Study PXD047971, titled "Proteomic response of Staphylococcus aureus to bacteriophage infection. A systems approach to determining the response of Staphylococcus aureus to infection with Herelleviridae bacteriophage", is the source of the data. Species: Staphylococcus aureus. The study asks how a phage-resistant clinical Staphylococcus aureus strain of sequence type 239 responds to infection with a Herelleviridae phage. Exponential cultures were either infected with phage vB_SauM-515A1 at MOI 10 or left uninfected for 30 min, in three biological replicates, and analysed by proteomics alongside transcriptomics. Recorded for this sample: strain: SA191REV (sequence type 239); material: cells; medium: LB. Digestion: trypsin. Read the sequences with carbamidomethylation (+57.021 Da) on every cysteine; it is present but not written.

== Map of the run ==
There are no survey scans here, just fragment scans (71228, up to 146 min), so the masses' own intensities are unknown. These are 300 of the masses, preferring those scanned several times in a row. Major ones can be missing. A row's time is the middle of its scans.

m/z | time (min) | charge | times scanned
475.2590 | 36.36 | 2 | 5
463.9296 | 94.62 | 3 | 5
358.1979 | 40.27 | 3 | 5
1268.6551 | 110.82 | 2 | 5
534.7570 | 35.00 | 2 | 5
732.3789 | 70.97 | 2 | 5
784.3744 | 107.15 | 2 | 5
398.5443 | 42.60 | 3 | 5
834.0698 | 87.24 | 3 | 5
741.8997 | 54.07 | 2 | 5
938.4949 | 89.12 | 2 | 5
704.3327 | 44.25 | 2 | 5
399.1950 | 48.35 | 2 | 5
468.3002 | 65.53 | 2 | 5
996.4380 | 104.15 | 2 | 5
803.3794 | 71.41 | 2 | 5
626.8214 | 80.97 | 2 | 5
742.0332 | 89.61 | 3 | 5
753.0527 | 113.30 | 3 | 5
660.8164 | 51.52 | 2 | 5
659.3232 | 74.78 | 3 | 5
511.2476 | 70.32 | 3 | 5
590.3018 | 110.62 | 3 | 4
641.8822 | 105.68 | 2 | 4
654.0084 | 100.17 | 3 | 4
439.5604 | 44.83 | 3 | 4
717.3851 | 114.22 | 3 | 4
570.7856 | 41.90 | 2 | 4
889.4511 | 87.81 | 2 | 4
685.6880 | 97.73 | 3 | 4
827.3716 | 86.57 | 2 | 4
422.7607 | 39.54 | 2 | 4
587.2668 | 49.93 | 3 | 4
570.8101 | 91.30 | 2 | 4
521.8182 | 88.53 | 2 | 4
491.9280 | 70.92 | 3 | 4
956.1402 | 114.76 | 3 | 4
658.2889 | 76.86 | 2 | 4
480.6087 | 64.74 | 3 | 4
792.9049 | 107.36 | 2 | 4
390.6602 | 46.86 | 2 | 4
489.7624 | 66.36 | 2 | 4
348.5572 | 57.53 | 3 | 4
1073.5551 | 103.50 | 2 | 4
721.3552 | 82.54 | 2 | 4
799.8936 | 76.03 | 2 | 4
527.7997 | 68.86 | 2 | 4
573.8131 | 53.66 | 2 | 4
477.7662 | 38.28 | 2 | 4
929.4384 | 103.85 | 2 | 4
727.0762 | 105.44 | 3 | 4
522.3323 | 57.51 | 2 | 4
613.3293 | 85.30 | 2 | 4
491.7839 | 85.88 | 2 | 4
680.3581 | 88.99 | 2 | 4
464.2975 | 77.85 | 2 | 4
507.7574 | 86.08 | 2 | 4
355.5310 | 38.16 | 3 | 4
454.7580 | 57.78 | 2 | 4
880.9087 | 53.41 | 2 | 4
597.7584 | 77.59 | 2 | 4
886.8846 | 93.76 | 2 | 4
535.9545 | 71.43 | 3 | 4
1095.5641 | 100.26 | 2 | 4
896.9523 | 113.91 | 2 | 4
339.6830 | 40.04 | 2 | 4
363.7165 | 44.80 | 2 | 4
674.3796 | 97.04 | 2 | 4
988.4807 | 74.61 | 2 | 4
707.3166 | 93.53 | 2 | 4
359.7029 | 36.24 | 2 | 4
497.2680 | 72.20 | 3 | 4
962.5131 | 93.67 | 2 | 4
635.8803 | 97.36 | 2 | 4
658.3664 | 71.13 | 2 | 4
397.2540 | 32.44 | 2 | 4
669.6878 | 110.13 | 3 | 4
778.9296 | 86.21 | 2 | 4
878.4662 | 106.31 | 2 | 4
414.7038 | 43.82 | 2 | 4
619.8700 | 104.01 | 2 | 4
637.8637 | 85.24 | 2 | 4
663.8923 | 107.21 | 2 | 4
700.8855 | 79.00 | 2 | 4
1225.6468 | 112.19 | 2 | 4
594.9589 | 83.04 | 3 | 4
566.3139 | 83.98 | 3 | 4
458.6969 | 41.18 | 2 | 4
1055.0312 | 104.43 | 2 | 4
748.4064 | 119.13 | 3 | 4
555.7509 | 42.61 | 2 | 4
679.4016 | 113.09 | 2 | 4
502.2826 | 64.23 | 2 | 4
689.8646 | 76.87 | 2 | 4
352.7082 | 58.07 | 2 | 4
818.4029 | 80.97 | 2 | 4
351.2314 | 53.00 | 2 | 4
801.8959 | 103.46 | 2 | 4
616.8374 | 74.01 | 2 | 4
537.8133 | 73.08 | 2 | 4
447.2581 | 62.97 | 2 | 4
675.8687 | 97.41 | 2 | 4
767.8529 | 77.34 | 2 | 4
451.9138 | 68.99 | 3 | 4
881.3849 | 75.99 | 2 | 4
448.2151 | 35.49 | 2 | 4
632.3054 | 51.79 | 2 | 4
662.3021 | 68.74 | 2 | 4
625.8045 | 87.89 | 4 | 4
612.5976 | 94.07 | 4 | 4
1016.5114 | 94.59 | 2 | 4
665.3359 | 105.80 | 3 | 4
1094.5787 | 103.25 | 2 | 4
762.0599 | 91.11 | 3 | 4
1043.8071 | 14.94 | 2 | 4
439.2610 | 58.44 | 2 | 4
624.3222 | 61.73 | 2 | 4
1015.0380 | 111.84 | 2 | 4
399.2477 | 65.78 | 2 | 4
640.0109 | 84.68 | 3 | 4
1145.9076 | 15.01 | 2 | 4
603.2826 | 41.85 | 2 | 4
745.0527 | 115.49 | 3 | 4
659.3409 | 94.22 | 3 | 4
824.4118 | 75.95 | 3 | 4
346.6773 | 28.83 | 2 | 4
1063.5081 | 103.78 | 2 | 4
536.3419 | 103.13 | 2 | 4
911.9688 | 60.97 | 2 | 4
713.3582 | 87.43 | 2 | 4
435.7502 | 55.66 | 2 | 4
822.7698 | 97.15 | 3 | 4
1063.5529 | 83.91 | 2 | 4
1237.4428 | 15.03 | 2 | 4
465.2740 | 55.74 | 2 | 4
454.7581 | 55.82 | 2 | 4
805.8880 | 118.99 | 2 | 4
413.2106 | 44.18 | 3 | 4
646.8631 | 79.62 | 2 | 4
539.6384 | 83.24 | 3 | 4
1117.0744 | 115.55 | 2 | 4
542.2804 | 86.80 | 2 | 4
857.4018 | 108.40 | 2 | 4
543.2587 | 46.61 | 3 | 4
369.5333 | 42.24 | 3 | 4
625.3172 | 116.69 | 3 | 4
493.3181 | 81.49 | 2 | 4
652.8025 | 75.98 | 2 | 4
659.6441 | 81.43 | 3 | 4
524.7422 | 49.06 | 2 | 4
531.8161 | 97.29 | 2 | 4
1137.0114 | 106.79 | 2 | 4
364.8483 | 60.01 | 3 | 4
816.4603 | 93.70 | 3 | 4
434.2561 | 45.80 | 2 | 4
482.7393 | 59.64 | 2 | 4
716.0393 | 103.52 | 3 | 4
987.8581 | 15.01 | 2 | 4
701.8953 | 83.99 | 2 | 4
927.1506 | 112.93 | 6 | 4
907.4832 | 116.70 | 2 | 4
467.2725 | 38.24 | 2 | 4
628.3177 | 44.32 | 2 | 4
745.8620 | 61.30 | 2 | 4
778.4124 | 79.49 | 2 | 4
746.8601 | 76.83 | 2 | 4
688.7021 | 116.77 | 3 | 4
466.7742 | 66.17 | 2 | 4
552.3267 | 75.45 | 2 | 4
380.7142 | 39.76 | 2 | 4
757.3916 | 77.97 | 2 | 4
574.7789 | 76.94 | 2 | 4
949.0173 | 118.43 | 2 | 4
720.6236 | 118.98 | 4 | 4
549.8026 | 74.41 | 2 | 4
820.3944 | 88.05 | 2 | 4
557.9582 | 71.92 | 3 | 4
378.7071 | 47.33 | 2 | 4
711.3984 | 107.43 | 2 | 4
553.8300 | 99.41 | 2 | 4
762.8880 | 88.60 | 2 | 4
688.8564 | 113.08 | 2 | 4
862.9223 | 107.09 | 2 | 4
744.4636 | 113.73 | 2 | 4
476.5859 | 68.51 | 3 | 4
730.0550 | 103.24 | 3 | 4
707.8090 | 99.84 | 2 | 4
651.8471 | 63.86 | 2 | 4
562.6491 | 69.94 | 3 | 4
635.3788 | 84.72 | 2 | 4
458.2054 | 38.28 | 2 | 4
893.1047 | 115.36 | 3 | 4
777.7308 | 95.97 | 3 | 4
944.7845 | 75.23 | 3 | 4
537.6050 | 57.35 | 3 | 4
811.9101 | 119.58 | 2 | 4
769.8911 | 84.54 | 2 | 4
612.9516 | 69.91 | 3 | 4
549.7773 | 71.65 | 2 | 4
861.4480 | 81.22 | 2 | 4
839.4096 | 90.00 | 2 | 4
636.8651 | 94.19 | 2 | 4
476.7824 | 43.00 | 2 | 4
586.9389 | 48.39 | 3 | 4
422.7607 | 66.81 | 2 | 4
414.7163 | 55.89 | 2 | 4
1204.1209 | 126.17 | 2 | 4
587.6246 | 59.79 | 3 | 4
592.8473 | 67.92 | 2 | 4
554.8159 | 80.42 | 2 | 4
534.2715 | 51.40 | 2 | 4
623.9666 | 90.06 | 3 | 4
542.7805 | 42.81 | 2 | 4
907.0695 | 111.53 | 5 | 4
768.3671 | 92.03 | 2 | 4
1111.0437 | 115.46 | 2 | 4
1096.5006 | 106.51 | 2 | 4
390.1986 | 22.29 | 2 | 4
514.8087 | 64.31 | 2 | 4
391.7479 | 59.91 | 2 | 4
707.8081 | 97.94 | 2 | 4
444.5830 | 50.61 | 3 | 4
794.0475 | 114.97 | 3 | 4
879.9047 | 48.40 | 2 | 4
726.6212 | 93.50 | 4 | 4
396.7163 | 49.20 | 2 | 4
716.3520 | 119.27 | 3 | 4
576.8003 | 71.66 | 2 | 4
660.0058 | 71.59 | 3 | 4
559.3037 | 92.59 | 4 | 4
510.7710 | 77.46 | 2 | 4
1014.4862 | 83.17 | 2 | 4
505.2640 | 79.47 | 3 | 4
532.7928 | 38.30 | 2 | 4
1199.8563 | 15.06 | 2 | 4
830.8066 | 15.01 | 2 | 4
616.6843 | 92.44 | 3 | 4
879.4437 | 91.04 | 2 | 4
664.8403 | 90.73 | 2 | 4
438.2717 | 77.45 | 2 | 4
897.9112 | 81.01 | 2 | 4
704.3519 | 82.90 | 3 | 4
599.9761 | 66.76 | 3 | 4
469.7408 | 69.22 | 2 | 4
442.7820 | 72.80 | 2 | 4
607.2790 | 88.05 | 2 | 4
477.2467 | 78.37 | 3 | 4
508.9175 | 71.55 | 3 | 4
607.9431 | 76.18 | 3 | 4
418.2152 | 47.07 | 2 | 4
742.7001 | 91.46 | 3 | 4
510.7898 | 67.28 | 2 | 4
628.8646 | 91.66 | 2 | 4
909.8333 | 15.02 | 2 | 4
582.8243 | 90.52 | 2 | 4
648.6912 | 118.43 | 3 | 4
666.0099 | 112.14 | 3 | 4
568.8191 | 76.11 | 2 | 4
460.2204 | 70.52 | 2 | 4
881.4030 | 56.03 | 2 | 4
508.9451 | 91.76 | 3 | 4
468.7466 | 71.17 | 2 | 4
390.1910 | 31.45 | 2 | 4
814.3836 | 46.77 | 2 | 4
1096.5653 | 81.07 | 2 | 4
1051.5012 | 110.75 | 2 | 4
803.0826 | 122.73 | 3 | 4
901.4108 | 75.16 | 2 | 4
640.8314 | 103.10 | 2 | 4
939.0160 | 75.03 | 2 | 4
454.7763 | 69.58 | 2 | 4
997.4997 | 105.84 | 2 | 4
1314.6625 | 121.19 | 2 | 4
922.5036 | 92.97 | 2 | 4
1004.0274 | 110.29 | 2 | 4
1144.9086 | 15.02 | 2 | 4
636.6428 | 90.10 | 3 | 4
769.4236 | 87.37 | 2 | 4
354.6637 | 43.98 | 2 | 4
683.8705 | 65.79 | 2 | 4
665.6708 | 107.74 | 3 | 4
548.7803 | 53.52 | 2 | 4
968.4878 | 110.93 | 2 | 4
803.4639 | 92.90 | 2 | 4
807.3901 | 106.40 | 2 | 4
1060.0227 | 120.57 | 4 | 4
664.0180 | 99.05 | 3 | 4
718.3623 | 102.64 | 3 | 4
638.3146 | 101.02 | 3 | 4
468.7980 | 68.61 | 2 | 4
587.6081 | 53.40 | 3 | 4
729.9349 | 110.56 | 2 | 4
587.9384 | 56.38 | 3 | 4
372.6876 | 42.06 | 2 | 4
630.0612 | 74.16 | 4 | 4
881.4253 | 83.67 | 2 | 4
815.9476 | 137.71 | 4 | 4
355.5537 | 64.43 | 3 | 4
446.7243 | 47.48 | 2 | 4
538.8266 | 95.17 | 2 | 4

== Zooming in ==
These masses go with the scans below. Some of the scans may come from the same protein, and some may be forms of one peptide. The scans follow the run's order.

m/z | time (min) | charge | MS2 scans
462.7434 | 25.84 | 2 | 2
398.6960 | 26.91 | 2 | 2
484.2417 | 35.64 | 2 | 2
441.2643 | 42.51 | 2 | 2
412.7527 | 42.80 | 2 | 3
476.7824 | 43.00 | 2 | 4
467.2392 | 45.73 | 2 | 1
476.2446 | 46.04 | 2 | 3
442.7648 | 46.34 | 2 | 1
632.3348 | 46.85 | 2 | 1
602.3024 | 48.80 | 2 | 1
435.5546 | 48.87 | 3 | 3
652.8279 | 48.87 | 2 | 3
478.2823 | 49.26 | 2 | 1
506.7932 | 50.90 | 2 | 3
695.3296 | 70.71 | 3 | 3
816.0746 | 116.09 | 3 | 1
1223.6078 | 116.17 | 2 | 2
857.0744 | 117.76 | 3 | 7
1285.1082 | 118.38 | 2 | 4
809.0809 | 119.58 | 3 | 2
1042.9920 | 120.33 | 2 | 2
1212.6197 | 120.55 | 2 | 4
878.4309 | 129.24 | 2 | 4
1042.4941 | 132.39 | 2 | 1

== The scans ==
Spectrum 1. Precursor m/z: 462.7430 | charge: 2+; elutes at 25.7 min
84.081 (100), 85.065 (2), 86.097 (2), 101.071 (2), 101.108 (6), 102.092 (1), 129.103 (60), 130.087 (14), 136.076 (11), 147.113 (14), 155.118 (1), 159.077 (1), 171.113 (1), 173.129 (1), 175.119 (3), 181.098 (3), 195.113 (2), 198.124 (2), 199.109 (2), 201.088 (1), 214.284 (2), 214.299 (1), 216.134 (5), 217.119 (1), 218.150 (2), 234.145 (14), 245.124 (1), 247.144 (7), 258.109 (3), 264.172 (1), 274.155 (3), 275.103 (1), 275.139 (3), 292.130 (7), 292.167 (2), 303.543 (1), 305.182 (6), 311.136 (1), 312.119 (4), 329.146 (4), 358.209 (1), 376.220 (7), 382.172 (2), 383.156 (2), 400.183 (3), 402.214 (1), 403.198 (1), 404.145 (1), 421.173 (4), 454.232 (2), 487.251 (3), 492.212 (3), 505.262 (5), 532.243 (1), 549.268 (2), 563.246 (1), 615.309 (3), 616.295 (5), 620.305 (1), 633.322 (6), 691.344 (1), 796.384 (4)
Matched peaks: imm(K-NH3) 84.081; imm(Q) 101.071; a1 101.108; y1-H2O 129.103; y1-NH3 130.087; imm(Y) 136.076; y1 147.113; y2-H2O 216.134; y2-NH3 217.119; y2 234.145; a2 264.172; b2-H2O 274.155; b4 2+ 275.139; b2 292.167; y3 305.182; int(QEA-H2O) 311.136; int(QEA) 329.146; y4-H2O 358.209; y4 376.220; int(QEAA) 400.183; b3-H2O 402.214; b3-NH3 403.198; int(YQE) 421.173; precursor-NH3 2+ 454.232; y5-H2O 487.251; int(YQEA) 492.212; y5 505.262; b4-NH3 532.243; b4 549.268; y6-H2O 615.309; y6-NH3 616.295; b5 620.305; y6 633.322; b6 691.344; y7 796.384
Potential peptides:
1. KYQEAASK [almost certain]

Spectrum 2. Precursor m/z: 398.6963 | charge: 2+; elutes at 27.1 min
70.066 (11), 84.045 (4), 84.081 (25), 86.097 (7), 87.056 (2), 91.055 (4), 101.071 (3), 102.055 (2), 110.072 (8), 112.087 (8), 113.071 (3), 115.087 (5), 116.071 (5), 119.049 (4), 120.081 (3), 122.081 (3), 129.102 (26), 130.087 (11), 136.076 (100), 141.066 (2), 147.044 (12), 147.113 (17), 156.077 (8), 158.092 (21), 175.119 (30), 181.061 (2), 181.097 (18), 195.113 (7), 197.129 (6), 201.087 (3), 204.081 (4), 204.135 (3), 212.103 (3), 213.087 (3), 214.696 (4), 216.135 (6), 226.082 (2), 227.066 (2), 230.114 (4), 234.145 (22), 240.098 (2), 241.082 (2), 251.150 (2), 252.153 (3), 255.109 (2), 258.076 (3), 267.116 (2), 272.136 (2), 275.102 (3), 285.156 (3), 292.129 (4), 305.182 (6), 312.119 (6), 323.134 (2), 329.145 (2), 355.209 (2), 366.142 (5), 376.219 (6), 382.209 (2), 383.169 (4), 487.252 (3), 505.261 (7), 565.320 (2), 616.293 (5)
Compared with scan 1, this peptide measures about 128.09 Da lighter. The peaks in common include scan 1's y1, y2, y3, y4 and y5.
Matched peaks: imm(E-H2O) 84.045; imm(K-NH3) 84.081; imm(Q) 101.071; imm(E) 102.055; y1-H2O 129.102; y1-NH3 130.087; imm(Y) 136.076; y1 147.113; int(AAS-H2O) 212.103; y2-H2O 216.135; int(AAS) 230.114; y2 234.145; b2-NH3 275.102; b2 292.129; y3 305.182; int(QEA) 329.145; y4 376.219; y5-H2O 487.252; y5 505.261; y6-NH3 616.293
Potential peptides:
1. YQEAASK [almost certain]

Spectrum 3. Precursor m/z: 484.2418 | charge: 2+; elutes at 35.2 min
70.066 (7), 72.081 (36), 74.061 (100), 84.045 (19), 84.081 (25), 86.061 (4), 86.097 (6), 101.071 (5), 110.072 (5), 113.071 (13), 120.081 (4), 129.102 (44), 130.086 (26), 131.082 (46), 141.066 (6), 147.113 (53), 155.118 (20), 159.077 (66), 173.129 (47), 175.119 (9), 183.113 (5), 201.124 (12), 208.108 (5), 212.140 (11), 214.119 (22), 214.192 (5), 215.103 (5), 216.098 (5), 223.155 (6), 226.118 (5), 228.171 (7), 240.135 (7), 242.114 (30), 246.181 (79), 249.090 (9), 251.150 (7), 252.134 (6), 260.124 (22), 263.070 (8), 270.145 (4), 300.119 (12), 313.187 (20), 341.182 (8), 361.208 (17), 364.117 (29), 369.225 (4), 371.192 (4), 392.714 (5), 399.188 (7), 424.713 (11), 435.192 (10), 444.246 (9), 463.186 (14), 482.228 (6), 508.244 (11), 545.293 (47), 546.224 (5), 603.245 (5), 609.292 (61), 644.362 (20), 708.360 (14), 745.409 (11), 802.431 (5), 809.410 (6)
Matched peaks: imm(V) 72.081; a1 74.061; imm(K-NH3) 84.081; y1-H2O 129.102; y1-NH3 130.086; a2 131.082; b2-H2O 141.066; y1 147.113; b2 159.077; int(TV-CO) 173.129; int(TV-H2O) 183.113; int(TV) 201.124; int(DV) 215.103; y2-H2O 228.171; b3-H2O 242.114; y2 246.181; int(TM[Oxidation]) 249.090; b3 260.124; int(M[Oxidation]D) 263.070; b4-H2O 341.182; y3 361.208; int(TM[Oxidation]D) 364.117; y8-H2O 2+ 424.713; y4-CH4SO 444.246; int(VTM[Oxidation]D) 463.186; y4 508.244; y5-CH4SO 545.293; y5 609.292; y6-CH4SO 644.362; y6 708.360; y7-CH4SO 745.409; y8-CH4SO 802.431; y7 809.410
Potential peptides:
1. TGTVTM[Oxidation]DVK [almost certain]

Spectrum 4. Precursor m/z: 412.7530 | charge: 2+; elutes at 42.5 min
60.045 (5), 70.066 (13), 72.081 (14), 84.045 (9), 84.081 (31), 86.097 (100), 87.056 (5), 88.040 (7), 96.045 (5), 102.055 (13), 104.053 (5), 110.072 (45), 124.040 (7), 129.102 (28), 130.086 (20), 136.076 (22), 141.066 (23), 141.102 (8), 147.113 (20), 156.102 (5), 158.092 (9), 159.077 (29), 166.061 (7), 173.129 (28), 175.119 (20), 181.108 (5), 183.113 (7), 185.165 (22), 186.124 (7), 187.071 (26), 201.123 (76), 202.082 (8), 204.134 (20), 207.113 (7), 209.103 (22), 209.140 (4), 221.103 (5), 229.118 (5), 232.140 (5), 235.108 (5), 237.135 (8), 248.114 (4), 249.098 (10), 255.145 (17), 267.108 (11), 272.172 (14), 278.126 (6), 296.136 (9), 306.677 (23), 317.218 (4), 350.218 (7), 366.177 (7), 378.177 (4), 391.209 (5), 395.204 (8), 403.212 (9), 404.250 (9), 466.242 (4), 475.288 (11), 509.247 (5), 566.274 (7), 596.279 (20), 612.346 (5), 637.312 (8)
Matched peaks: imm(S) 60.045; imm(V) 72.081; imm(K-NH3) 84.081; imm(L/I) 86.097; imm(H) 110.072; y1-H2O 129.102; y1-NH3 130.086; y1 147.113; a2 185.165; y2-H2O 186.124; y2 204.134; int(HAS-H2O) 278.126; int(HAS) 296.136; y6 2+ 306.677; y3 317.218; b3 350.218; int(VHAS) 395.204; y4 404.250; y5 475.288; y6 612.346
Potential peptides:
1. IVHASIGK [almost certain]

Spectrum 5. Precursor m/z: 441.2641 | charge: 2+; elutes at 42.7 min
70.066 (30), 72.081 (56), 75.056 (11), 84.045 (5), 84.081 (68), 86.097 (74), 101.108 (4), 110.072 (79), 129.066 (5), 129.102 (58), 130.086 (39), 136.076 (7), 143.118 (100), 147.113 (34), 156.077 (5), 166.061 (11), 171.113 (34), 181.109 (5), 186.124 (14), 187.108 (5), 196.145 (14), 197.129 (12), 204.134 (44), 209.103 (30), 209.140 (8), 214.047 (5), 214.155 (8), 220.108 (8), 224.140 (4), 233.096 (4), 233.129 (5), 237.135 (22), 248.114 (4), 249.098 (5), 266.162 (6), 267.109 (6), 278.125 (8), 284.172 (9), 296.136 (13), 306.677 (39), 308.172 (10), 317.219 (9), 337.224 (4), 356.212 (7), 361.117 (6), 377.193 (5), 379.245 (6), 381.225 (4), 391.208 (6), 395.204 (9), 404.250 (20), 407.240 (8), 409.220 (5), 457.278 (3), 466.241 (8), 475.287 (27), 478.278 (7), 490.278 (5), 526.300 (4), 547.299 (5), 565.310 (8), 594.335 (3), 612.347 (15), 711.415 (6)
Compared with scan 4, this peptide measures about 57.02 Da heavier. Recurring here: that scan's y1, y2, y3, y4, y5, y6 and y6 2+. Moved by the same mass: that scan's b3 to 407.240 (b4 here).
Matched peaks: imm(V) 72.081; imm(K-NH3) 84.081; imm(L/I) 86.097; imm(K) 101.108; imm(H) 110.072; y1-H2O 129.102; y1-NH3 130.086; a2 143.118; y1 147.113; b2 171.113; int(HA-CO) 181.109; y2-H2O 186.124; y2-NH3 187.108; y2 204.134; int(HA) 209.103; int(VH-CO) 209.140; int(VH) 237.135; int(HAS-H2O) 278.125; int(HAS) 296.136; y6 2+ 306.677; int(VHA) 308.172; y3 317.219; y7 2+ 356.212; a4 379.245; int(VHAS) 395.204; y4 404.250; b4 407.240; int(HASI) 409.220; y5-H2O 457.278; y5 475.287; b5 478.278; b6-H2O 547.299; b6 565.310; y6-H2O 594.335; y6 612.347; y7 711.415
Potential peptides:
1. GIVHASIGK [almost certain]

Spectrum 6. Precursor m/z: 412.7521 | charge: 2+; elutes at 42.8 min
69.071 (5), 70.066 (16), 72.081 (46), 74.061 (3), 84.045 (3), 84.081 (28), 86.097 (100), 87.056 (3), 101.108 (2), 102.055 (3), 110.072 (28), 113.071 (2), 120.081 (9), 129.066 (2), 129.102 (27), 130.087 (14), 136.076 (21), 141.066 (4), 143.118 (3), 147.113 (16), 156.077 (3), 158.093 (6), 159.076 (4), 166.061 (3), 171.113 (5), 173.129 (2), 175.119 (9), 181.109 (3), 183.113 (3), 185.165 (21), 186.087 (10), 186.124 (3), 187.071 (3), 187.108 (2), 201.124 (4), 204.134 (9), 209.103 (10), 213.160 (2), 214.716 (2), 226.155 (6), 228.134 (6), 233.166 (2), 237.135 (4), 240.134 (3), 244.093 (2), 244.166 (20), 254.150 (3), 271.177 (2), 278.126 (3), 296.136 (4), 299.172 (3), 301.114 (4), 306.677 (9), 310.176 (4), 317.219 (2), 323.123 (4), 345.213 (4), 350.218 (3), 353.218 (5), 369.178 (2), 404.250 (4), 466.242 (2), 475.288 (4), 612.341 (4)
Same precursor as scan 4 and at about the same time. Shared peaks include scan 4's b3, y1, y2, y3, y4, y5, y6 and y6 2+.
Matched peaks: imm(V) 72.081; imm(K-NH3) 84.081; imm(L/I) 86.097; imm(K) 101.108; imm(H) 110.072; y1-H2O 129.102; y1-NH3 130.087; int(AS-H2O) 141.066; int(IG-CO) 143.118; y1 147.113; int(AS) 159.076; int(IG) 171.113; int(SI-CO) 173.129; int(HA-CO) 181.109; int(SI-H2O) 183.113; a2 185.165; y2-H2O 186.124; y2-NH3 187.108; int(SI) 201.124; y2 204.134; int(HA) 209.103; b2 213.160; int(VH) 237.135; int(HAS-H2O) 278.126; int(HAS) 296.136; y6 2+ 306.677; y3 317.219; b3 350.218; y4 404.250; y5 475.288; y6 612.341
Potential peptides:
1. IVHASIGK [almost certain]

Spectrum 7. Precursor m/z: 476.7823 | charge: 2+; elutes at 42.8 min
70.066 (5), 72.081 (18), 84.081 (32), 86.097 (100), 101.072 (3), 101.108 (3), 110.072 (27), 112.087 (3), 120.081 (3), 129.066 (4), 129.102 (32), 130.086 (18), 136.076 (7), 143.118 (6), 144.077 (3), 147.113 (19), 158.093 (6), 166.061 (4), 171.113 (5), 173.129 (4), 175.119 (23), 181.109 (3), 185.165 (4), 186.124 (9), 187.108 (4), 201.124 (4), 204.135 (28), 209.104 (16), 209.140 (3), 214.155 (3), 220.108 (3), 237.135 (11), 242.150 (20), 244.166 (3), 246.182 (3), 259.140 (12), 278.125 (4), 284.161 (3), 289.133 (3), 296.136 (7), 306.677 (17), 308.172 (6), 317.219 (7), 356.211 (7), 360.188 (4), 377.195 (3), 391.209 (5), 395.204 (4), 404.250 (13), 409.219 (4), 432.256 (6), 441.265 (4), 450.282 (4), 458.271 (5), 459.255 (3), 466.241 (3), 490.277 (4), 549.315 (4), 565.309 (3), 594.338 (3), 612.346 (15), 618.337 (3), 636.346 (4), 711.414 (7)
Compared with scan 5, the neutral mass is about 71.04 Da heavier. Shared peaks include scan 5's y1, y2, y3, y4, y6, y6 2+, y7 and y7 2+. Shifted by that mass: that scan's b2 to 242.150 (b3 here), b5 to 549.315 (b6 here), b6 to 636.346 (b7 here).
Matched peaks: imm(V) 72.081; imm(K-NH3) 84.081; imm(L/I) 86.097; a2 101.072; imm(K) 101.108; imm(H) 110.072; b2 129.066; y1-H2O 129.102; y1-NH3 130.086; int(GI-CO) 143.118; y1 147.113; int(GI) 171.113; int(SI-CO) 173.129; int(HA-CO) 181.109; y2-H2O 186.124; y2-NH3 187.108; int(SI) 201.124; y2 204.135; int(HA) 209.104; int(VH-CO) 209.140; a3 214.155; int(VH) 237.135; b3 242.150; int(HAS-H2O) 278.125; int(HAS) 296.136; y6 2+ 306.677; int(VHA) 308.172; y3 317.219; y7 2+ 356.211; int(VHAS) 395.204; y4 404.250; int(HASI) 409.219; y9-H2O 2+ 432.256; y9 2+ 441.265; b6 549.315; y6-H2O 594.338; y6 612.346; b7-H2O 618.337; b7 636.346; y7 711.414
Potential peptides:
1. AGIVHASIGK [almost certain]

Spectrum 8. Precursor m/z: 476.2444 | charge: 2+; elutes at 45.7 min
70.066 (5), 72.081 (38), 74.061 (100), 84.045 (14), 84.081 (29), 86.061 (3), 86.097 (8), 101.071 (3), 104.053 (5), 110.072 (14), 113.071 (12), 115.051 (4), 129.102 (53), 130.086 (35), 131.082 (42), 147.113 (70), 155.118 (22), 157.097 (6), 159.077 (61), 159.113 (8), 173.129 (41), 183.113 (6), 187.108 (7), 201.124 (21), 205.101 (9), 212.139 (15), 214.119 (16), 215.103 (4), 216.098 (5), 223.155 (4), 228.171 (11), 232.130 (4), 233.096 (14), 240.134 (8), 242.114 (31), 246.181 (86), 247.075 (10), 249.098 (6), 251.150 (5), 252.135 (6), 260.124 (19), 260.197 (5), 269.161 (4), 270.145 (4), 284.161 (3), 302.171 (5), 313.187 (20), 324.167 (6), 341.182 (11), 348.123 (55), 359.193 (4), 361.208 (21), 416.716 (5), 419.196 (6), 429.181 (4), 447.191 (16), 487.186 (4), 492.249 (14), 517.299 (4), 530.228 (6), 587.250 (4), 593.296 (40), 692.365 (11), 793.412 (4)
Against scan 3, this peptide measures about 15.99 Da lighter. Shared peaks include scan 3's b2, b3, y1, y2 and y3. Shifted by that mass: scan 3's y4 to 492.249, y5 to 593.296, y6 to 692.365, y7 to 793.412.
Matched peaks: imm(V) 72.081; a1 74.061; imm(K-NH3) 84.081; imm(M) 104.053; y1-H2O 129.102; y1-NH3 130.086; a2 131.082; y1 147.113; b2 159.077; int(TV-CO) 173.129; int(TV-H2O) 183.113; int(DV-CO) 187.108; int(TV) 201.124; int(TM-CO) 205.101; int(DV) 215.103; y2-H2O 228.171; a3 232.130; int(TM) 233.096; b3-H2O 242.114; y2 246.181; int(MD) 247.075; b3 260.124; int(TVT-H2O) 284.161; int(TVT) 302.171; b4-H2O 341.182; int(TMD) 348.123; b4 359.193; y3 361.208; y8-H2O 2+ 416.716; int(VTMD) 447.191; y4 492.249; y5 593.296; y6 692.365; y7 793.412
Potential peptides:
1. TGTVTMDVK [almost certain]

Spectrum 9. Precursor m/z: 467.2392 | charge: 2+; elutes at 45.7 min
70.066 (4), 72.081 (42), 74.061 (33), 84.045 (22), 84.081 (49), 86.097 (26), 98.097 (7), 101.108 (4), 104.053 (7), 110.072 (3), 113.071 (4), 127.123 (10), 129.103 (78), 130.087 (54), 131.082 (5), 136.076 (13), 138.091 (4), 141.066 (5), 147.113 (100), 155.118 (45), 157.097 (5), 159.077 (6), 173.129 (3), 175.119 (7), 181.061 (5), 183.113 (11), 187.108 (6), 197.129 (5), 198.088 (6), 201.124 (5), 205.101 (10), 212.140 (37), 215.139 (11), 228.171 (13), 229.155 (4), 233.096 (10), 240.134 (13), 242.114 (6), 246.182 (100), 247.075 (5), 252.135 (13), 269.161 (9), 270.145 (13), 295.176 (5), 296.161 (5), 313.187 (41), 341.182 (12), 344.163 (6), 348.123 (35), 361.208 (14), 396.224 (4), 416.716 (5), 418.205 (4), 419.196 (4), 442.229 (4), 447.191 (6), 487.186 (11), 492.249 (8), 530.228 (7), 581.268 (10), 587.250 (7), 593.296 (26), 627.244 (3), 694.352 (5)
Compared with scan 8, the neutral mass is about 18.01 Da lighter. The peaks in common include scan 8's b2, y1, y2, y3, y4 and y5. Moved by the same mass: that scan's b3 to 242.114, b4 to 341.182.
Matched peaks: imm(V) 72.081; a1 74.061; imm(K-NH3) 84.081; imm(K) 101.108; imm(M) 104.053; y1-H2O 129.103; y1-NH3 130.087; a2 131.082; b2-H2O 141.066; y1 147.113; int(T[Dehydrated]V-CO) 155.118; b2 159.077; int(VT-CO) 173.129; int(T[Dehydrated]V) 183.113; int(VT) 201.124; int(TM-CO) 205.101; y2-H2O 228.171; y2-NH3 229.155; int(TM) 233.096; int(GT[Dehydrated]V) 240.134; b3 242.114; y2 246.182; int(MD) 247.075; a4 313.187; b4 341.182; int(TMD) 348.123; y3 361.208; y8 2+ 416.716; b5 442.229; int(VTMD) 447.191; y4 492.249; y5 593.296
Potential peptides:
1. TGT[Dehydrated]VTMDVK [more likely than not]
2. T[Dehydrated]GTVTMDVK [less likely]

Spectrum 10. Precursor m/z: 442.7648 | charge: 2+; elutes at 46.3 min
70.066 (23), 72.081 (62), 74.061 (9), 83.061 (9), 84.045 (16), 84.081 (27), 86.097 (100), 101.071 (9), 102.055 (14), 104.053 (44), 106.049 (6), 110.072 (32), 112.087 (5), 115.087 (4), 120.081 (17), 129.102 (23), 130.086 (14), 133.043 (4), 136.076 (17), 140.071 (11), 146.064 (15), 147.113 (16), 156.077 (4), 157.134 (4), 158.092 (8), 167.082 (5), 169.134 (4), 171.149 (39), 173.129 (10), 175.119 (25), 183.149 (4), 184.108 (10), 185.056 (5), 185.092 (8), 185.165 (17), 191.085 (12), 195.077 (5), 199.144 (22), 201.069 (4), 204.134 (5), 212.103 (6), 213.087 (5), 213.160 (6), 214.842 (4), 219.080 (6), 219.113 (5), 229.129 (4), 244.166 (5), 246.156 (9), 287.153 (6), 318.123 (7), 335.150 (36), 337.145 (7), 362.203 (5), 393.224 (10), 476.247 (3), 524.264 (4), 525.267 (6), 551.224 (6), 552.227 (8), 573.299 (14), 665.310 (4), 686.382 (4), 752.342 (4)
Matched peaks: imm(P) 70.066; imm(V) 72.081; imm(T) 74.061; imm(K-NH3) 84.081; imm(L/I) 86.097; y1-H2O 129.102; y1-NH3 130.086; y1 147.113; a2 171.149; b2 199.144; y2 204.134; y6 2+ 287.153; y4 362.203; y5 476.247; y6 573.299; y7 686.382
Potential peptides:
1. VVLPNGTGK [highly likely]

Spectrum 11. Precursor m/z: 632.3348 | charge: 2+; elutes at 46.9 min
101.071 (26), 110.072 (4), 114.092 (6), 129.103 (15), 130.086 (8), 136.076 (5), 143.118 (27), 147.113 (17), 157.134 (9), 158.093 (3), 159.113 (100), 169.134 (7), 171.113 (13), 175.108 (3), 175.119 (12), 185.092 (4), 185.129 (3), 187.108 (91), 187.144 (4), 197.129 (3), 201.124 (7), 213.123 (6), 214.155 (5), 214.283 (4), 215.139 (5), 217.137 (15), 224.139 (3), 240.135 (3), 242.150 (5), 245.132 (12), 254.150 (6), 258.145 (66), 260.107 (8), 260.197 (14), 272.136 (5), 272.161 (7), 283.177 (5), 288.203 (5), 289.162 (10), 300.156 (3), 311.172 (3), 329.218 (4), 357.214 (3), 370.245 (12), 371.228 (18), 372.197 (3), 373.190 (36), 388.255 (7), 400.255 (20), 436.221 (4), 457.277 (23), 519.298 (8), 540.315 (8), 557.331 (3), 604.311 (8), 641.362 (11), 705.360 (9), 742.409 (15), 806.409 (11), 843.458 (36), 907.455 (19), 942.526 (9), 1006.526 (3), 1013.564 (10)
Matched peaks: y1-H2O 129.103; y1-NH3 130.086; int(VA-CO) 143.118; y1 147.113; a2 159.113; int(VA) 171.113; b2 187.108; int(VT) 201.124; b3-H2O 240.135; int(PGV) 254.150; b3 258.145; int(AVT) 272.161; int(GPGV) 311.172; a4 329.218; b4 357.214; int(VAVT) 371.228; y4 400.255; y5 457.277; y6-CH4SO 540.315; y6 604.311; y7-CH4SO 641.362; y7 705.360; y8-CH4SO 742.409; y8 806.409; y9-CH4SO 843.458; y9 907.455; y10-CH4SO 942.526; y10 1006.526; y11-CH4SO 1013.564
Potential peptides:
1. SVAVTTTM[Oxidation]GPGVK [almost certain]

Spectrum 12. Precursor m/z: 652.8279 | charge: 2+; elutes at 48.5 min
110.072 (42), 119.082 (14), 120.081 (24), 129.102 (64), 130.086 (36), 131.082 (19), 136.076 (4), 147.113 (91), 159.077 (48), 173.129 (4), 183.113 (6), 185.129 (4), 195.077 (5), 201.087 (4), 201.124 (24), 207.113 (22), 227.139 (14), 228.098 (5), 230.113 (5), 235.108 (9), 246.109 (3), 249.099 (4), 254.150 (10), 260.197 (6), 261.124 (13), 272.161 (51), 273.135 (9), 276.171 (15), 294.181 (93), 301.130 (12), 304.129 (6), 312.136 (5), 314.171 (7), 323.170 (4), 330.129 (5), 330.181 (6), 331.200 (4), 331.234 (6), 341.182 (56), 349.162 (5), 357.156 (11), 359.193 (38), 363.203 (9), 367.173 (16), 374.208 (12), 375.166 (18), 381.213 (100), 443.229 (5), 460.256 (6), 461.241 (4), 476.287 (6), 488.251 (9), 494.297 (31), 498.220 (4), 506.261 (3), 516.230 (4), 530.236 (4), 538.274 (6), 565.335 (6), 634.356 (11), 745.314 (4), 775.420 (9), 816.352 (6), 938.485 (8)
Matched peaks: imm(H) 110.072; y1-H2O 129.102; y1-NH3 130.086; imm(Y) 136.076; y1 147.113; b2 230.113; y2 260.197; int(EAI) 314.171; int(EEA) 330.129; y3 331.234; b3-H2O 349.162; b3 367.173; b4 530.236; y9 2+ 538.274; y7 775.420; y8 938.485
Potential peptides:
1. TQHYSVEEAIK [almost certain]

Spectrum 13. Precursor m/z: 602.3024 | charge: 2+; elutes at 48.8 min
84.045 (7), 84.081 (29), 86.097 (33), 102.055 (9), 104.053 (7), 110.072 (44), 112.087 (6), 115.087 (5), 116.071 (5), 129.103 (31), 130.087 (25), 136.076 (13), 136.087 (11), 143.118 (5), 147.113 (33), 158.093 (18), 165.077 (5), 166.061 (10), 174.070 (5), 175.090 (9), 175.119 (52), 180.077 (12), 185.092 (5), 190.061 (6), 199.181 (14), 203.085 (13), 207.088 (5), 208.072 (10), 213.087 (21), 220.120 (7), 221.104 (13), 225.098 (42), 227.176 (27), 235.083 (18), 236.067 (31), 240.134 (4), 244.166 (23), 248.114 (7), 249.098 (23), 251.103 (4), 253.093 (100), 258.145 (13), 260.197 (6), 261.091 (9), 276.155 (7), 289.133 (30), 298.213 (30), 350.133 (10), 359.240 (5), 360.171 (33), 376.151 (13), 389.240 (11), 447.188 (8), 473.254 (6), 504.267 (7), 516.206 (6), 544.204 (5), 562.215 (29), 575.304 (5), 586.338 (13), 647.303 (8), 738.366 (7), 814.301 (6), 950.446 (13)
Matched peaks: imm(E-H2O) 84.045; imm(K-NH3) 84.081; imm(L/I) 86.097; imm(E) 102.055; imm(H) 110.072; y1-H2O 129.103; y1-NH3 130.087; imm(Y) 136.076; y1 147.113; b2-H2O 248.114; b2-NH3 249.098; y2 260.197
Potential peptides:
1. QHYSVEEAIK [about even]
2. M[Oxidation]NLPEVDLEK [less likely]

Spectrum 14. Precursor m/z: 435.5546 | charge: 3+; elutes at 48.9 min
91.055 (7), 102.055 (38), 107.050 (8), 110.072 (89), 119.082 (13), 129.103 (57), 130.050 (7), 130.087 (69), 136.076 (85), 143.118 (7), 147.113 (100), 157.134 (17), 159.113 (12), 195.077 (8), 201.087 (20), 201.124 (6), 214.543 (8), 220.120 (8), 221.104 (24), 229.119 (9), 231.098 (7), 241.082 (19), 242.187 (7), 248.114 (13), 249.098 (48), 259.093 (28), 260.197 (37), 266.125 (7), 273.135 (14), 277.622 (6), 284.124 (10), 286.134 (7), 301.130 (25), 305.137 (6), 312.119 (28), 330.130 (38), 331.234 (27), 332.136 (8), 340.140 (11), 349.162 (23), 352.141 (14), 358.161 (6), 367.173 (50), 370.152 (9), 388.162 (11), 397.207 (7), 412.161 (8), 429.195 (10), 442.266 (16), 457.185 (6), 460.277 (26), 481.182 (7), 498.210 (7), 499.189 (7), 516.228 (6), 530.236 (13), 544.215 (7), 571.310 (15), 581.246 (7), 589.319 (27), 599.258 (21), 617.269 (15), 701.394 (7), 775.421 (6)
Same neutral mass as scan 12, in a different charge state and at about the same time. Recurring here: that scan's b3, b4, y1, y2, y3 and y7.
Matched peaks: imm(E) 102.055; imm(H) 110.072; y1-H2O 129.103; y1-NH3 130.087; imm(Y) 136.076; y1 147.113; int(EA) 201.087; int(VE-CO) 201.124; int(VE) 229.119; int(EE-CO) 231.098; int(EE-H2O) 241.082; y2-H2O 242.187; int(EE) 259.093; y2 260.197; int(QH) 266.125; int(HY-CO) 273.135; int(HY) 301.130; int(EEA-H2O) 312.119; int(EEA) 330.130; y3 331.234; b3-H2O 349.162; int(VEE) 358.161; b3 367.173; int(HYS-H2O) 370.152; int(HYS) 388.162; int(VEEA) 429.195; y4-H2O 442.266; y4 460.277; b4 530.236; y5-H2O 571.310; y5 589.319; b5-H2O 599.258; b5 617.269; y7 775.421
Potential peptides:
1. TQHYSVEEAIK [almost certain]

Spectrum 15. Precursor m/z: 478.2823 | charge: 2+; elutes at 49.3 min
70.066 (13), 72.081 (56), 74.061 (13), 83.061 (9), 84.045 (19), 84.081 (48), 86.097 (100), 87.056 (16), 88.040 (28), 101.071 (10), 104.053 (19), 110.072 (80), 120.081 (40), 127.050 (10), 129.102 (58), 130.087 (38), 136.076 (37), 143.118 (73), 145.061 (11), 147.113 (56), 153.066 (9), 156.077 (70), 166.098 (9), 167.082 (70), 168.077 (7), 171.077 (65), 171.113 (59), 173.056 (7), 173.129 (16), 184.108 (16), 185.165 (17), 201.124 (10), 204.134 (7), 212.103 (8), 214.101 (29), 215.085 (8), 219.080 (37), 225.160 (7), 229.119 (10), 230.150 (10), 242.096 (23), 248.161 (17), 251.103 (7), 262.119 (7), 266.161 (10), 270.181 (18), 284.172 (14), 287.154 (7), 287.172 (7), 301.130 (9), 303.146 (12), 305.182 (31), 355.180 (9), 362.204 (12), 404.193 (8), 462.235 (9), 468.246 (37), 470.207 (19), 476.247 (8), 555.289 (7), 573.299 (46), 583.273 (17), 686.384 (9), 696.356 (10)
Compared with scan 10, the neutral mass is about 71.04 Da heavier. The peaks in common include that scan's y1, y2, y4, y5, y6, y6 2+ and y7. Shifted by that mass: scan 10's b2 to 270.181 (b3 here).
Matched peaks: imm(P) 70.066; imm(V) 72.081; imm(T) 74.061; imm(K-NH3) 84.081; imm(L/I) 86.097; imm(N) 87.056; y1-H2O 129.102; y1-NH3 130.087; a2 143.118; y1 147.113; b2 171.113; y2 204.134; b3 270.181; y6 2+ 287.154; y3-H2O 287.172; y3 305.182; y4 362.204; y5 476.247; y6-H2O 555.289; y6 573.299; y7 686.384
Potential peptides:
1. AVVLPNGTGK [almost certain]

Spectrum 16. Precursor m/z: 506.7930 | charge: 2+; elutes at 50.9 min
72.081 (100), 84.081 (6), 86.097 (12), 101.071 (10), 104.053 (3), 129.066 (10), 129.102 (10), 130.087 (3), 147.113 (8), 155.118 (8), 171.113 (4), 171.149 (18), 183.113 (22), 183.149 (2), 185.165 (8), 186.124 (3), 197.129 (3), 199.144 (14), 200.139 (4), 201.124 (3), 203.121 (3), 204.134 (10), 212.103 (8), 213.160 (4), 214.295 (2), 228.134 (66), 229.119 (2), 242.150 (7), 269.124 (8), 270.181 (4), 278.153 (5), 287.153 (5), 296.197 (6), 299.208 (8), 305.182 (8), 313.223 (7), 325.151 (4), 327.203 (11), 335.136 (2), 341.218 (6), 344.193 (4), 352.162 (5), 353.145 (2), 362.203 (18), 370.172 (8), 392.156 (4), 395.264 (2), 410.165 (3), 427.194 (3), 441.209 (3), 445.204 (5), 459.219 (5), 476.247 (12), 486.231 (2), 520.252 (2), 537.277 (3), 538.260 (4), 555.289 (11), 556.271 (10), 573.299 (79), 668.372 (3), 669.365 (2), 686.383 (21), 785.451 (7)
Against scan 15, the neutral mass is about 57.02 Da heavier. The peaks in common include scan 15's y1, y2, y3, y4, y5, y6, y6 2+ and y7. Shifted by that mass: that scan's b2 to 228.134 (b3 here), b3 to 327.203 (b4 here).
Matched peaks: imm(V) 72.081; imm(K-NH3) 84.081; imm(L/I) 86.097; a2 101.071; b2 129.066; y1-H2O 129.102; y1-NH3 130.087; y1 147.113; int(AV) 171.113; int(VV-CO) 171.149; int(VL-CO) 185.165; y2-H2O 186.124; int(VV) 199.144; a3 200.139; y2 204.134; int(PN) 212.103; int(VL) 213.160; b3 228.134; int(PNG) 269.124; int(AVV) 270.181; y6 2+ 287.153; a4 299.208; y3 305.182; b4 327.203; y4-H2O 344.193; y4 362.203; int(PNGT) 370.172; int(PNGTG) 427.194; y5-NH3 459.219; y5 476.247; y6-H2O 555.289; y6-NH3 556.271; y6 573.299; y7-H2O 668.372; y7 686.383; y8 785.451
Potential peptides:
1. GAVVLPNGTGK [almost certain]

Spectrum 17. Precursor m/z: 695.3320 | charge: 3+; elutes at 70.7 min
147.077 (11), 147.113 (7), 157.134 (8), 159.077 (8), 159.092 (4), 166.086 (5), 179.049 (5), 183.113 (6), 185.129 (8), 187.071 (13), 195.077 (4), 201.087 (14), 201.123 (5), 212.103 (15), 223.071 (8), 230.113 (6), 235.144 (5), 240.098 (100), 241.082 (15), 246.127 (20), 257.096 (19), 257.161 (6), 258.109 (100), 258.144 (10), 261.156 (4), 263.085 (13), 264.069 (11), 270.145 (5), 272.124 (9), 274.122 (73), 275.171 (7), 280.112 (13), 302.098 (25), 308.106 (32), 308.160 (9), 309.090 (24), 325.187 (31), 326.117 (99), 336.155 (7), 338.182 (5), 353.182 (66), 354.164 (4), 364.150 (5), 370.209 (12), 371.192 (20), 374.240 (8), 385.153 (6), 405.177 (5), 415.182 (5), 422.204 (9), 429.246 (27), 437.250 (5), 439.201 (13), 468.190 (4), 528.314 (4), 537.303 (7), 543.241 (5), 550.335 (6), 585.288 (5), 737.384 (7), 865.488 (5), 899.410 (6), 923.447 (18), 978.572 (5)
Matched peaks: y1 147.113; a2 157.134; b2 185.129; y2-H2O 257.161; y2-NH3 258.144; y2 275.171; y3 374.240; y4 537.303; b6 585.288; y6 737.384; b10 899.410; y8 923.447
Potential peptides:
1. IAEAEAAGADYVGEAEYVQK [highly likely]

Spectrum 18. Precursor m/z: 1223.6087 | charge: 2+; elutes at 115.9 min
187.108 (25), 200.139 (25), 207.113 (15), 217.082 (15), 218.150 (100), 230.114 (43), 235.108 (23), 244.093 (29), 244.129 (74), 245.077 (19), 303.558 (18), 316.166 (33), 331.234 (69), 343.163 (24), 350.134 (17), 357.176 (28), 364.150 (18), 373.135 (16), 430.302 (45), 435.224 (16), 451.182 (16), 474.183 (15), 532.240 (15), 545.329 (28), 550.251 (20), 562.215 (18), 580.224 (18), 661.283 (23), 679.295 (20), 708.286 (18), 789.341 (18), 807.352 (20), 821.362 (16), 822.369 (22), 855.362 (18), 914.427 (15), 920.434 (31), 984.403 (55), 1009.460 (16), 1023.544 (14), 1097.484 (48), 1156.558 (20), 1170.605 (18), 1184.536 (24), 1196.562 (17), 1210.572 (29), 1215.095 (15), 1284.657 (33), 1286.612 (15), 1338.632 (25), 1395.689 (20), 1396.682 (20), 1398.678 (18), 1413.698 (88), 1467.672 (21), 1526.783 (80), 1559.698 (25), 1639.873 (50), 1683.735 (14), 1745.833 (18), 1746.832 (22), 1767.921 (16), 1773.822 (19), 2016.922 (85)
Matched peaks: -
Potential peptides: unassigned

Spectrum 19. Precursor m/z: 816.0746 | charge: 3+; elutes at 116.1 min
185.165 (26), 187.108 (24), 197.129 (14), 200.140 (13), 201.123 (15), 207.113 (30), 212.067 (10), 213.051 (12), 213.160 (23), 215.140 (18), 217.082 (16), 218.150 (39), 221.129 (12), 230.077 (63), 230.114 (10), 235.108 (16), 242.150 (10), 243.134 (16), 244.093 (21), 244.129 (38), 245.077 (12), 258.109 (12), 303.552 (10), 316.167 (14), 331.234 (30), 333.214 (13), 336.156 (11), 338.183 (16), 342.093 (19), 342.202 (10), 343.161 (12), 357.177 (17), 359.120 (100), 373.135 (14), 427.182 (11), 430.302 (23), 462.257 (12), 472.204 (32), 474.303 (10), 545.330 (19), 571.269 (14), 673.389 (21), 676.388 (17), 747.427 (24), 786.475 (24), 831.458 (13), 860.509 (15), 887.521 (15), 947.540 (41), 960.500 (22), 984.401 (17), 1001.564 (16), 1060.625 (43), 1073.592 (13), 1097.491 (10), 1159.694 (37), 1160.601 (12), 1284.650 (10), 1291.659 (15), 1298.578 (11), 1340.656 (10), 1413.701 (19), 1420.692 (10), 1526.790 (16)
Matched peaks: -
Potential peptides: unidentified

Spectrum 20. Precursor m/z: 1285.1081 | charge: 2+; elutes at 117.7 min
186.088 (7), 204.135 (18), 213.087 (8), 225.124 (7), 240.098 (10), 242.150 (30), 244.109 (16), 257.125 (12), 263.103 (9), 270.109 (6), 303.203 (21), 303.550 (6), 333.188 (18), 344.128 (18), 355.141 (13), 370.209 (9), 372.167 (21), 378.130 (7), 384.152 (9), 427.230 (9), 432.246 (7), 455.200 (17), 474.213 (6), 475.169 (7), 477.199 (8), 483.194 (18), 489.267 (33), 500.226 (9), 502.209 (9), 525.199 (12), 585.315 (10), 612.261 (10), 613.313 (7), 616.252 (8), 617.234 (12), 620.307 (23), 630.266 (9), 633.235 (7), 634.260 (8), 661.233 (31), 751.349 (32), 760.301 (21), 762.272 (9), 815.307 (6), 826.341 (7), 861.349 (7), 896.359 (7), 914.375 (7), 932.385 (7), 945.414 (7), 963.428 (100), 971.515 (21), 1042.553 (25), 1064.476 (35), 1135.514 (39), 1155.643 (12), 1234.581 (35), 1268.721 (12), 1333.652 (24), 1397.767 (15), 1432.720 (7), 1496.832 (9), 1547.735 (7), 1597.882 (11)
Matched peaks: int(QG) 186.088; y2 204.135; int(PD) 213.087; b2-NH3 225.124; b2 242.150; int(GW) 244.109; int(QQ) 257.125; int(FD) 263.103; y3 303.203; int(PDM) 344.128; b3 370.209; int(QGW) 372.167; int(DFD) 378.130; b4 427.230; y4 432.246; int(PDMM) 475.169; int(DFDV) 477.199; y5 489.267; int(QQGW) 500.226; int(FDFD) 525.199; a5 585.315; b5 613.313; y6 620.307; int(PDMMGE) 661.233; y7 751.349; y9-H2O 945.414; y9 963.428; y10 1064.476; y11 1135.514; y12 1234.581; y13 1333.652; y14 1432.720; y15 1547.735
Potential peptides:
1. IQQGWFDFDVVVATPDMMGEVGK [almost certain]

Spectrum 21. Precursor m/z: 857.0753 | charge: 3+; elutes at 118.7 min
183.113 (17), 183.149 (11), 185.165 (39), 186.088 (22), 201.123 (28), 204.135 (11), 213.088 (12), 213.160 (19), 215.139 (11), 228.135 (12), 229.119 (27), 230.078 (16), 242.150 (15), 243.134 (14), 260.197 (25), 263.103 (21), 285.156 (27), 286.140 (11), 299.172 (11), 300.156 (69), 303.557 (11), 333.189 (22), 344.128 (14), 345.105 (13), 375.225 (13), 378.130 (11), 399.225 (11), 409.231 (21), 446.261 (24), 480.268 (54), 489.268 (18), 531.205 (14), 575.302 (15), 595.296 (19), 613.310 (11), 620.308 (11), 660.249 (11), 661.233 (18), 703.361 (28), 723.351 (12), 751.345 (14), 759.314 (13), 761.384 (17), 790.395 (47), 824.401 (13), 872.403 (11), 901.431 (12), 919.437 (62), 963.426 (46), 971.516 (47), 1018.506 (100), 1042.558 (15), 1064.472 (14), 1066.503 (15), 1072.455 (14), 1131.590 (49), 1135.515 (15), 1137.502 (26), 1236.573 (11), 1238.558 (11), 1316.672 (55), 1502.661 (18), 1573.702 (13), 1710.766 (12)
Same neutral mass as scan 20, in a different charge state. Shared peaks include scan 20's b5, y2, y5, y6, y7, y9, y10 and y11.
Matched peaks: y2 204.135; b2 242.150; y5 489.268; b5-H2O 595.296; b5 613.310; y6 620.308; y7 751.345; y9 963.426; y10 1064.472; y11 1135.515; b9 1137.502; b10 1236.573
Potential peptides:
1. IQQGWFDFDVVVATPDMMGEVGK [highly likely]
Likely interfering peptide: GLEVGQIVESGAEADIK, 2+, precursor 857.95. Ions: y2 260.197; b3 300.156; y3 375.225; b4 399.225; y4 446.261; y5 575.302; y7 703.361; y8 790.395; y9 919.437; y10 1018.506; y11 1131.590; y13 1316.672

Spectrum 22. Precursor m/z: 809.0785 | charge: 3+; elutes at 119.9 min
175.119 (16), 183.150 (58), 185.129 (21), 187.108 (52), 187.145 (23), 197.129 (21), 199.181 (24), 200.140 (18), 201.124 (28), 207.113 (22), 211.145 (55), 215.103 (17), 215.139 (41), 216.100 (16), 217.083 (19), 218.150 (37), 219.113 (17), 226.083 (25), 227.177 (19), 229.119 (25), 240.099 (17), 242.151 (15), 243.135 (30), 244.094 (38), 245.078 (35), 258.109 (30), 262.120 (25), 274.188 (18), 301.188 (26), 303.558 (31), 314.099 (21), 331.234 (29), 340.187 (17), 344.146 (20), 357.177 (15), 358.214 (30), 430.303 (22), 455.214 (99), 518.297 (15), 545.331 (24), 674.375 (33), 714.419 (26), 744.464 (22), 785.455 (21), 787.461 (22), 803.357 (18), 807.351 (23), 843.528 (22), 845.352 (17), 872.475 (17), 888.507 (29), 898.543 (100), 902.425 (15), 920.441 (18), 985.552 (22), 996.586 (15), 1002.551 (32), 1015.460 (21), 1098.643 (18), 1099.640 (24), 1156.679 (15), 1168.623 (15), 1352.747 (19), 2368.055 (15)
Matched peaks: b2 187.108; y2-H2O 200.140; y2-NH3 201.124; y2 218.150; y3 331.234; int(Q[Deamidated]DV) 344.146; int(IEN) 357.177; y4 430.303; y5 545.331; y6 674.375; y7 787.461; b7 807.351; y8 888.507; b8-H2O 902.425; b8 920.441; y9 1002.551
Potential peptides:
1. VSFTDEQLIENFNTLQ[Deamidated]DVLAK [almost certain]

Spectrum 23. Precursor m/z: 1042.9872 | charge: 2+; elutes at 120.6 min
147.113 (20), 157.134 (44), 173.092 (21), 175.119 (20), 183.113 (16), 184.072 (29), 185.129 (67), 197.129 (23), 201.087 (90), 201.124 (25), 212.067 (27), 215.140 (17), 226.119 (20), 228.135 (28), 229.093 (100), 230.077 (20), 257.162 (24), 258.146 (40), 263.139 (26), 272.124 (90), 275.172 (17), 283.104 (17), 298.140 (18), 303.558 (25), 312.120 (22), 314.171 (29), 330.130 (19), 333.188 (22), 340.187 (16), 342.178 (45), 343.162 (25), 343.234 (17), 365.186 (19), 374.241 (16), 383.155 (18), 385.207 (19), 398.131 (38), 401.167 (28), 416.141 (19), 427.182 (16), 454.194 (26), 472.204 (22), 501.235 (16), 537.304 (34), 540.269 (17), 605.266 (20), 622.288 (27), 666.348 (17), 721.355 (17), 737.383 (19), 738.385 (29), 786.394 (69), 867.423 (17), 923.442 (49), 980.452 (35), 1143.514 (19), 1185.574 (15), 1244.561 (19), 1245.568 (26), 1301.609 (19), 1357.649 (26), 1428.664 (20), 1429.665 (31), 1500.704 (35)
Matched peaks: -
Potential peptides: unidentified

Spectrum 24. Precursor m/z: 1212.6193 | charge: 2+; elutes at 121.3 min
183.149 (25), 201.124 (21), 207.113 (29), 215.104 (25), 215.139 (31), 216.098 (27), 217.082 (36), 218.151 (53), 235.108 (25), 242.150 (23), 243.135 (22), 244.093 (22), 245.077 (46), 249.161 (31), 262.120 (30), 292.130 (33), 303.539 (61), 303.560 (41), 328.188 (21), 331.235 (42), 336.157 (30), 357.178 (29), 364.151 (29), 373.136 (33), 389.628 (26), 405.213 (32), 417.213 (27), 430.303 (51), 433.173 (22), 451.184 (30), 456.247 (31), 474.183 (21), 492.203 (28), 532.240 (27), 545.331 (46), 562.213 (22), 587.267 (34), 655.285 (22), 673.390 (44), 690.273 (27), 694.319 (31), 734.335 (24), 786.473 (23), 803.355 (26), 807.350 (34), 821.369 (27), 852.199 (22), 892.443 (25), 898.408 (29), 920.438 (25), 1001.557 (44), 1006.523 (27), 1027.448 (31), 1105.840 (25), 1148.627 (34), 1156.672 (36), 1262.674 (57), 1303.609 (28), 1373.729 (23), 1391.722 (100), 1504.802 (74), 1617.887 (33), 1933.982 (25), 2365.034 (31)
Against scan 22, this peptide measures about 0.99 Da lighter. Shared peaks include scan 22's b7, b8, y2, y3, y4 and y5. Shifted by that mass: scan 22's y6 to 673.390, y7 to 786.473, y9 to 1001.557.
Matched peaks: y2-NH3 201.124; y2 218.151; int(DVL) 328.188; y3 331.235; int(SFT) 336.157; int(IEN) 357.178; int(FTD) 364.151; int(DEQ) 373.136; b4-H2O 417.213; y4 430.303; int(SFTD) 451.184; int(LQDV) 456.247; int(TDEQ) 474.183; b5-H2O 532.240; y5 545.331; y6 673.390; y7 786.473; b7 807.350; a8 892.443; b8 920.438; y9 1001.557; y10 1148.627; y11 1262.674; y12 1391.722; y13 1504.802; y14 1617.887
Potential peptides:
1. VSFTDEQLIENFNTLQDVLAK [almost certain]

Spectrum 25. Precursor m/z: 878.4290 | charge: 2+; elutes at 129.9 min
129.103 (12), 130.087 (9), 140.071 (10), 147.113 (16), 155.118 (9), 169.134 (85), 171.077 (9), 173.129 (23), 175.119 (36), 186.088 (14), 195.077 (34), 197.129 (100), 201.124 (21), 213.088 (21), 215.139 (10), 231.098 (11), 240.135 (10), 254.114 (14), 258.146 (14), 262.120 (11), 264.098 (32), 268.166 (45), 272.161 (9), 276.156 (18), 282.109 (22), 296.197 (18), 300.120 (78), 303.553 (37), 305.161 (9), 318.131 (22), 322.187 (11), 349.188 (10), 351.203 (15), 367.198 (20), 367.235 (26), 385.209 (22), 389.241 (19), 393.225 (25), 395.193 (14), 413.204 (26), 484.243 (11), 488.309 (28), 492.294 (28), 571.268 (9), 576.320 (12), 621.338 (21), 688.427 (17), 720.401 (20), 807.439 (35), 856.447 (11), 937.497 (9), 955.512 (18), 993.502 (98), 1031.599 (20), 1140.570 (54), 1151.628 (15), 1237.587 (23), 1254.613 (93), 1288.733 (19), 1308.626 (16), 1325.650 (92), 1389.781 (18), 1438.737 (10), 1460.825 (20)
Matched peaks: int(SI-CO) 173.129; y1 175.119; int(AN) 186.088; int(SI) 201.124; b2-H2O 213.088; b2 231.098; int(ASV-H2O) 240.135; int(ASV) 258.146; int(NF) 262.120; int(SIA) 272.161; b3-H2O 300.120; y2-NH3 305.161; b3 318.131; y2 322.187; y3 393.225; b4-H2O 413.204; b5-H2O 484.243; y4 492.294; y5 621.338; y6 720.401; y7 807.439; y9 993.502; y10 1140.570; y11-NH3 1237.587; y11 1254.613; y12-NH3 1308.626; y12 1325.650; y13 1438.737
Potential peptides:
1. ETSIANFDASVEVAFR [almost certain]
Likely interfering peptide: VPVATGSLTELTVVLEK, 2+, precursor 878.51. Ions: y1 147.113; b2 197.129; y2 276.156; b3 296.197; b4 367.235; y3 389.241; y4 488.309; y6 688.427; b10 955.512; y9 1031.599; y12 1288.733; y13 1389.781; y14 1460.825

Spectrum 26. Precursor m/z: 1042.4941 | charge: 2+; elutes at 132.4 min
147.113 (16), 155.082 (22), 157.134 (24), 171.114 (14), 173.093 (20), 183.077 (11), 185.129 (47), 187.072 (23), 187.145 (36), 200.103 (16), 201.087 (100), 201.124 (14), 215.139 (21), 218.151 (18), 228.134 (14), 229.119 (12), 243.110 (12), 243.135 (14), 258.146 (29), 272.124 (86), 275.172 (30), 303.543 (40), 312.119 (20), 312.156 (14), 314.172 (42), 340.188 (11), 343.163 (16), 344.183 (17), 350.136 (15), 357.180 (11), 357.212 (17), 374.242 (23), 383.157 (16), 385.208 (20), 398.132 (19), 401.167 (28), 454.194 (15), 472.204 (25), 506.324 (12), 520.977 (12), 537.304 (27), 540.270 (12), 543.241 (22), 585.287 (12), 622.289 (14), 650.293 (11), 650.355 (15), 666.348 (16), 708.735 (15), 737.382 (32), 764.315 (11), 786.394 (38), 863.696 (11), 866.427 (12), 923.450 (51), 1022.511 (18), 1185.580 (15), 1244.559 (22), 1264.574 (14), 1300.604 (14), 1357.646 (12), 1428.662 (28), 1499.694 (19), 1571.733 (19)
Same neutral mass as scan 17, in a different charge state, but 62 min later. Shared peaks include that scan's b2, b6, y1, y2, y3, y4, y6 and y8.
Matched peaks: y1 147.113; a2 157.134; b2 185.129; int(AAG) 200.103; y2-NH3 258.146; int(AEA) 272.124; y2 275.172; b3 314.172; int(AEAA) 343.163; int(ADY) 350.136; int(VGEA) 357.180; y3-NH3 357.212; y3 374.242; b4 385.208; int(AEAE) 401.167; y4 537.304; b6 585.287; y5 666.348; y6 737.382; y7 866.427; y8 923.450; y9 1022.511; y10 1185.580; y11 1300.604; y13 1428.662; y14 1499.694
Potential peptides:
1. IAEAEAAGADYVGEAEYVQK [almost certain]

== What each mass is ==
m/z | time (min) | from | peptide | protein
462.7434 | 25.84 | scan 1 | KYQEAASK | rplA
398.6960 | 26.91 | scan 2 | YQEAASK | rplA
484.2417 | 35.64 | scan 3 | TGTVTM[Oxidation]DVK | rplA
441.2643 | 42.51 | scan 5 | GIVHASIGK | rplA
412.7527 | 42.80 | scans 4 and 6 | IVHASIGK | rplA
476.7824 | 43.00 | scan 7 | AGIVHASIGK | rplA
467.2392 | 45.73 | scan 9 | TGT[Dehydrated]VTMDVK (site uncertain) | rplA
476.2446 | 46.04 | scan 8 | TGTVTMDVK | rplA
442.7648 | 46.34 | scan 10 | VVLPNGTGK | rplA
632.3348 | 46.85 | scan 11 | SVAVTTTM[Oxidation]GPGVK | rplA
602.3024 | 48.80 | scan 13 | QHYSVEEAIK (only a guess) | rplA, if the peptide is right
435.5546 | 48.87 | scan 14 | TQHYSVEEAIK | rplA
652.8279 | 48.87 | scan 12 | TQHYSVEEAIK | rplA
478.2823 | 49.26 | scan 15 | AVVLPNGTGK | rplA
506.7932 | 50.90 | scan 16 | GAVVLPNGTGK | rplA
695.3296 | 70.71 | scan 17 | IAEAEAAGADYVGEAEYVQK | rplA
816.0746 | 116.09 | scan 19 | not assigned | -
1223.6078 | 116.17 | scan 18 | not assigned | -
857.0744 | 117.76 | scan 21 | IQQGWFDFDVVVATPDMMGEVGK | rplA
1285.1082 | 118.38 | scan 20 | IQQGWFDFDVVVATPDMMGEVGK | rplA
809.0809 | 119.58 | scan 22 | VSFTDEQLIENFNTLQ[Deamidated]DVLAK | rplA
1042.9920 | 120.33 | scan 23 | not assigned | -
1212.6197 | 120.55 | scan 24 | VSFTDEQLIENFNTLQDVLAK | rplA
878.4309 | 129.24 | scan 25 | ETSIANFDASVEVAFR | rplA
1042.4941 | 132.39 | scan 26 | IAEAEAAGADYVGEAEYVQK | rplA

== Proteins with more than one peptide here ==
- Scans 1, 2, 3, 4, 5, 6, 7, 8, 9, 10, 11, 12, 14, 15, 16, 17, 20, 21, 22, 24, 25 and 26: 15 peptides of Large ribosomal subunit protein uL1 (rplA, P66091). These scans cover residues 7-14, 18-28, 32-47, 61-71, 84-126, 142-150, 168-198 and 211-223 of its 230 residues. Scan 13 may belong here too.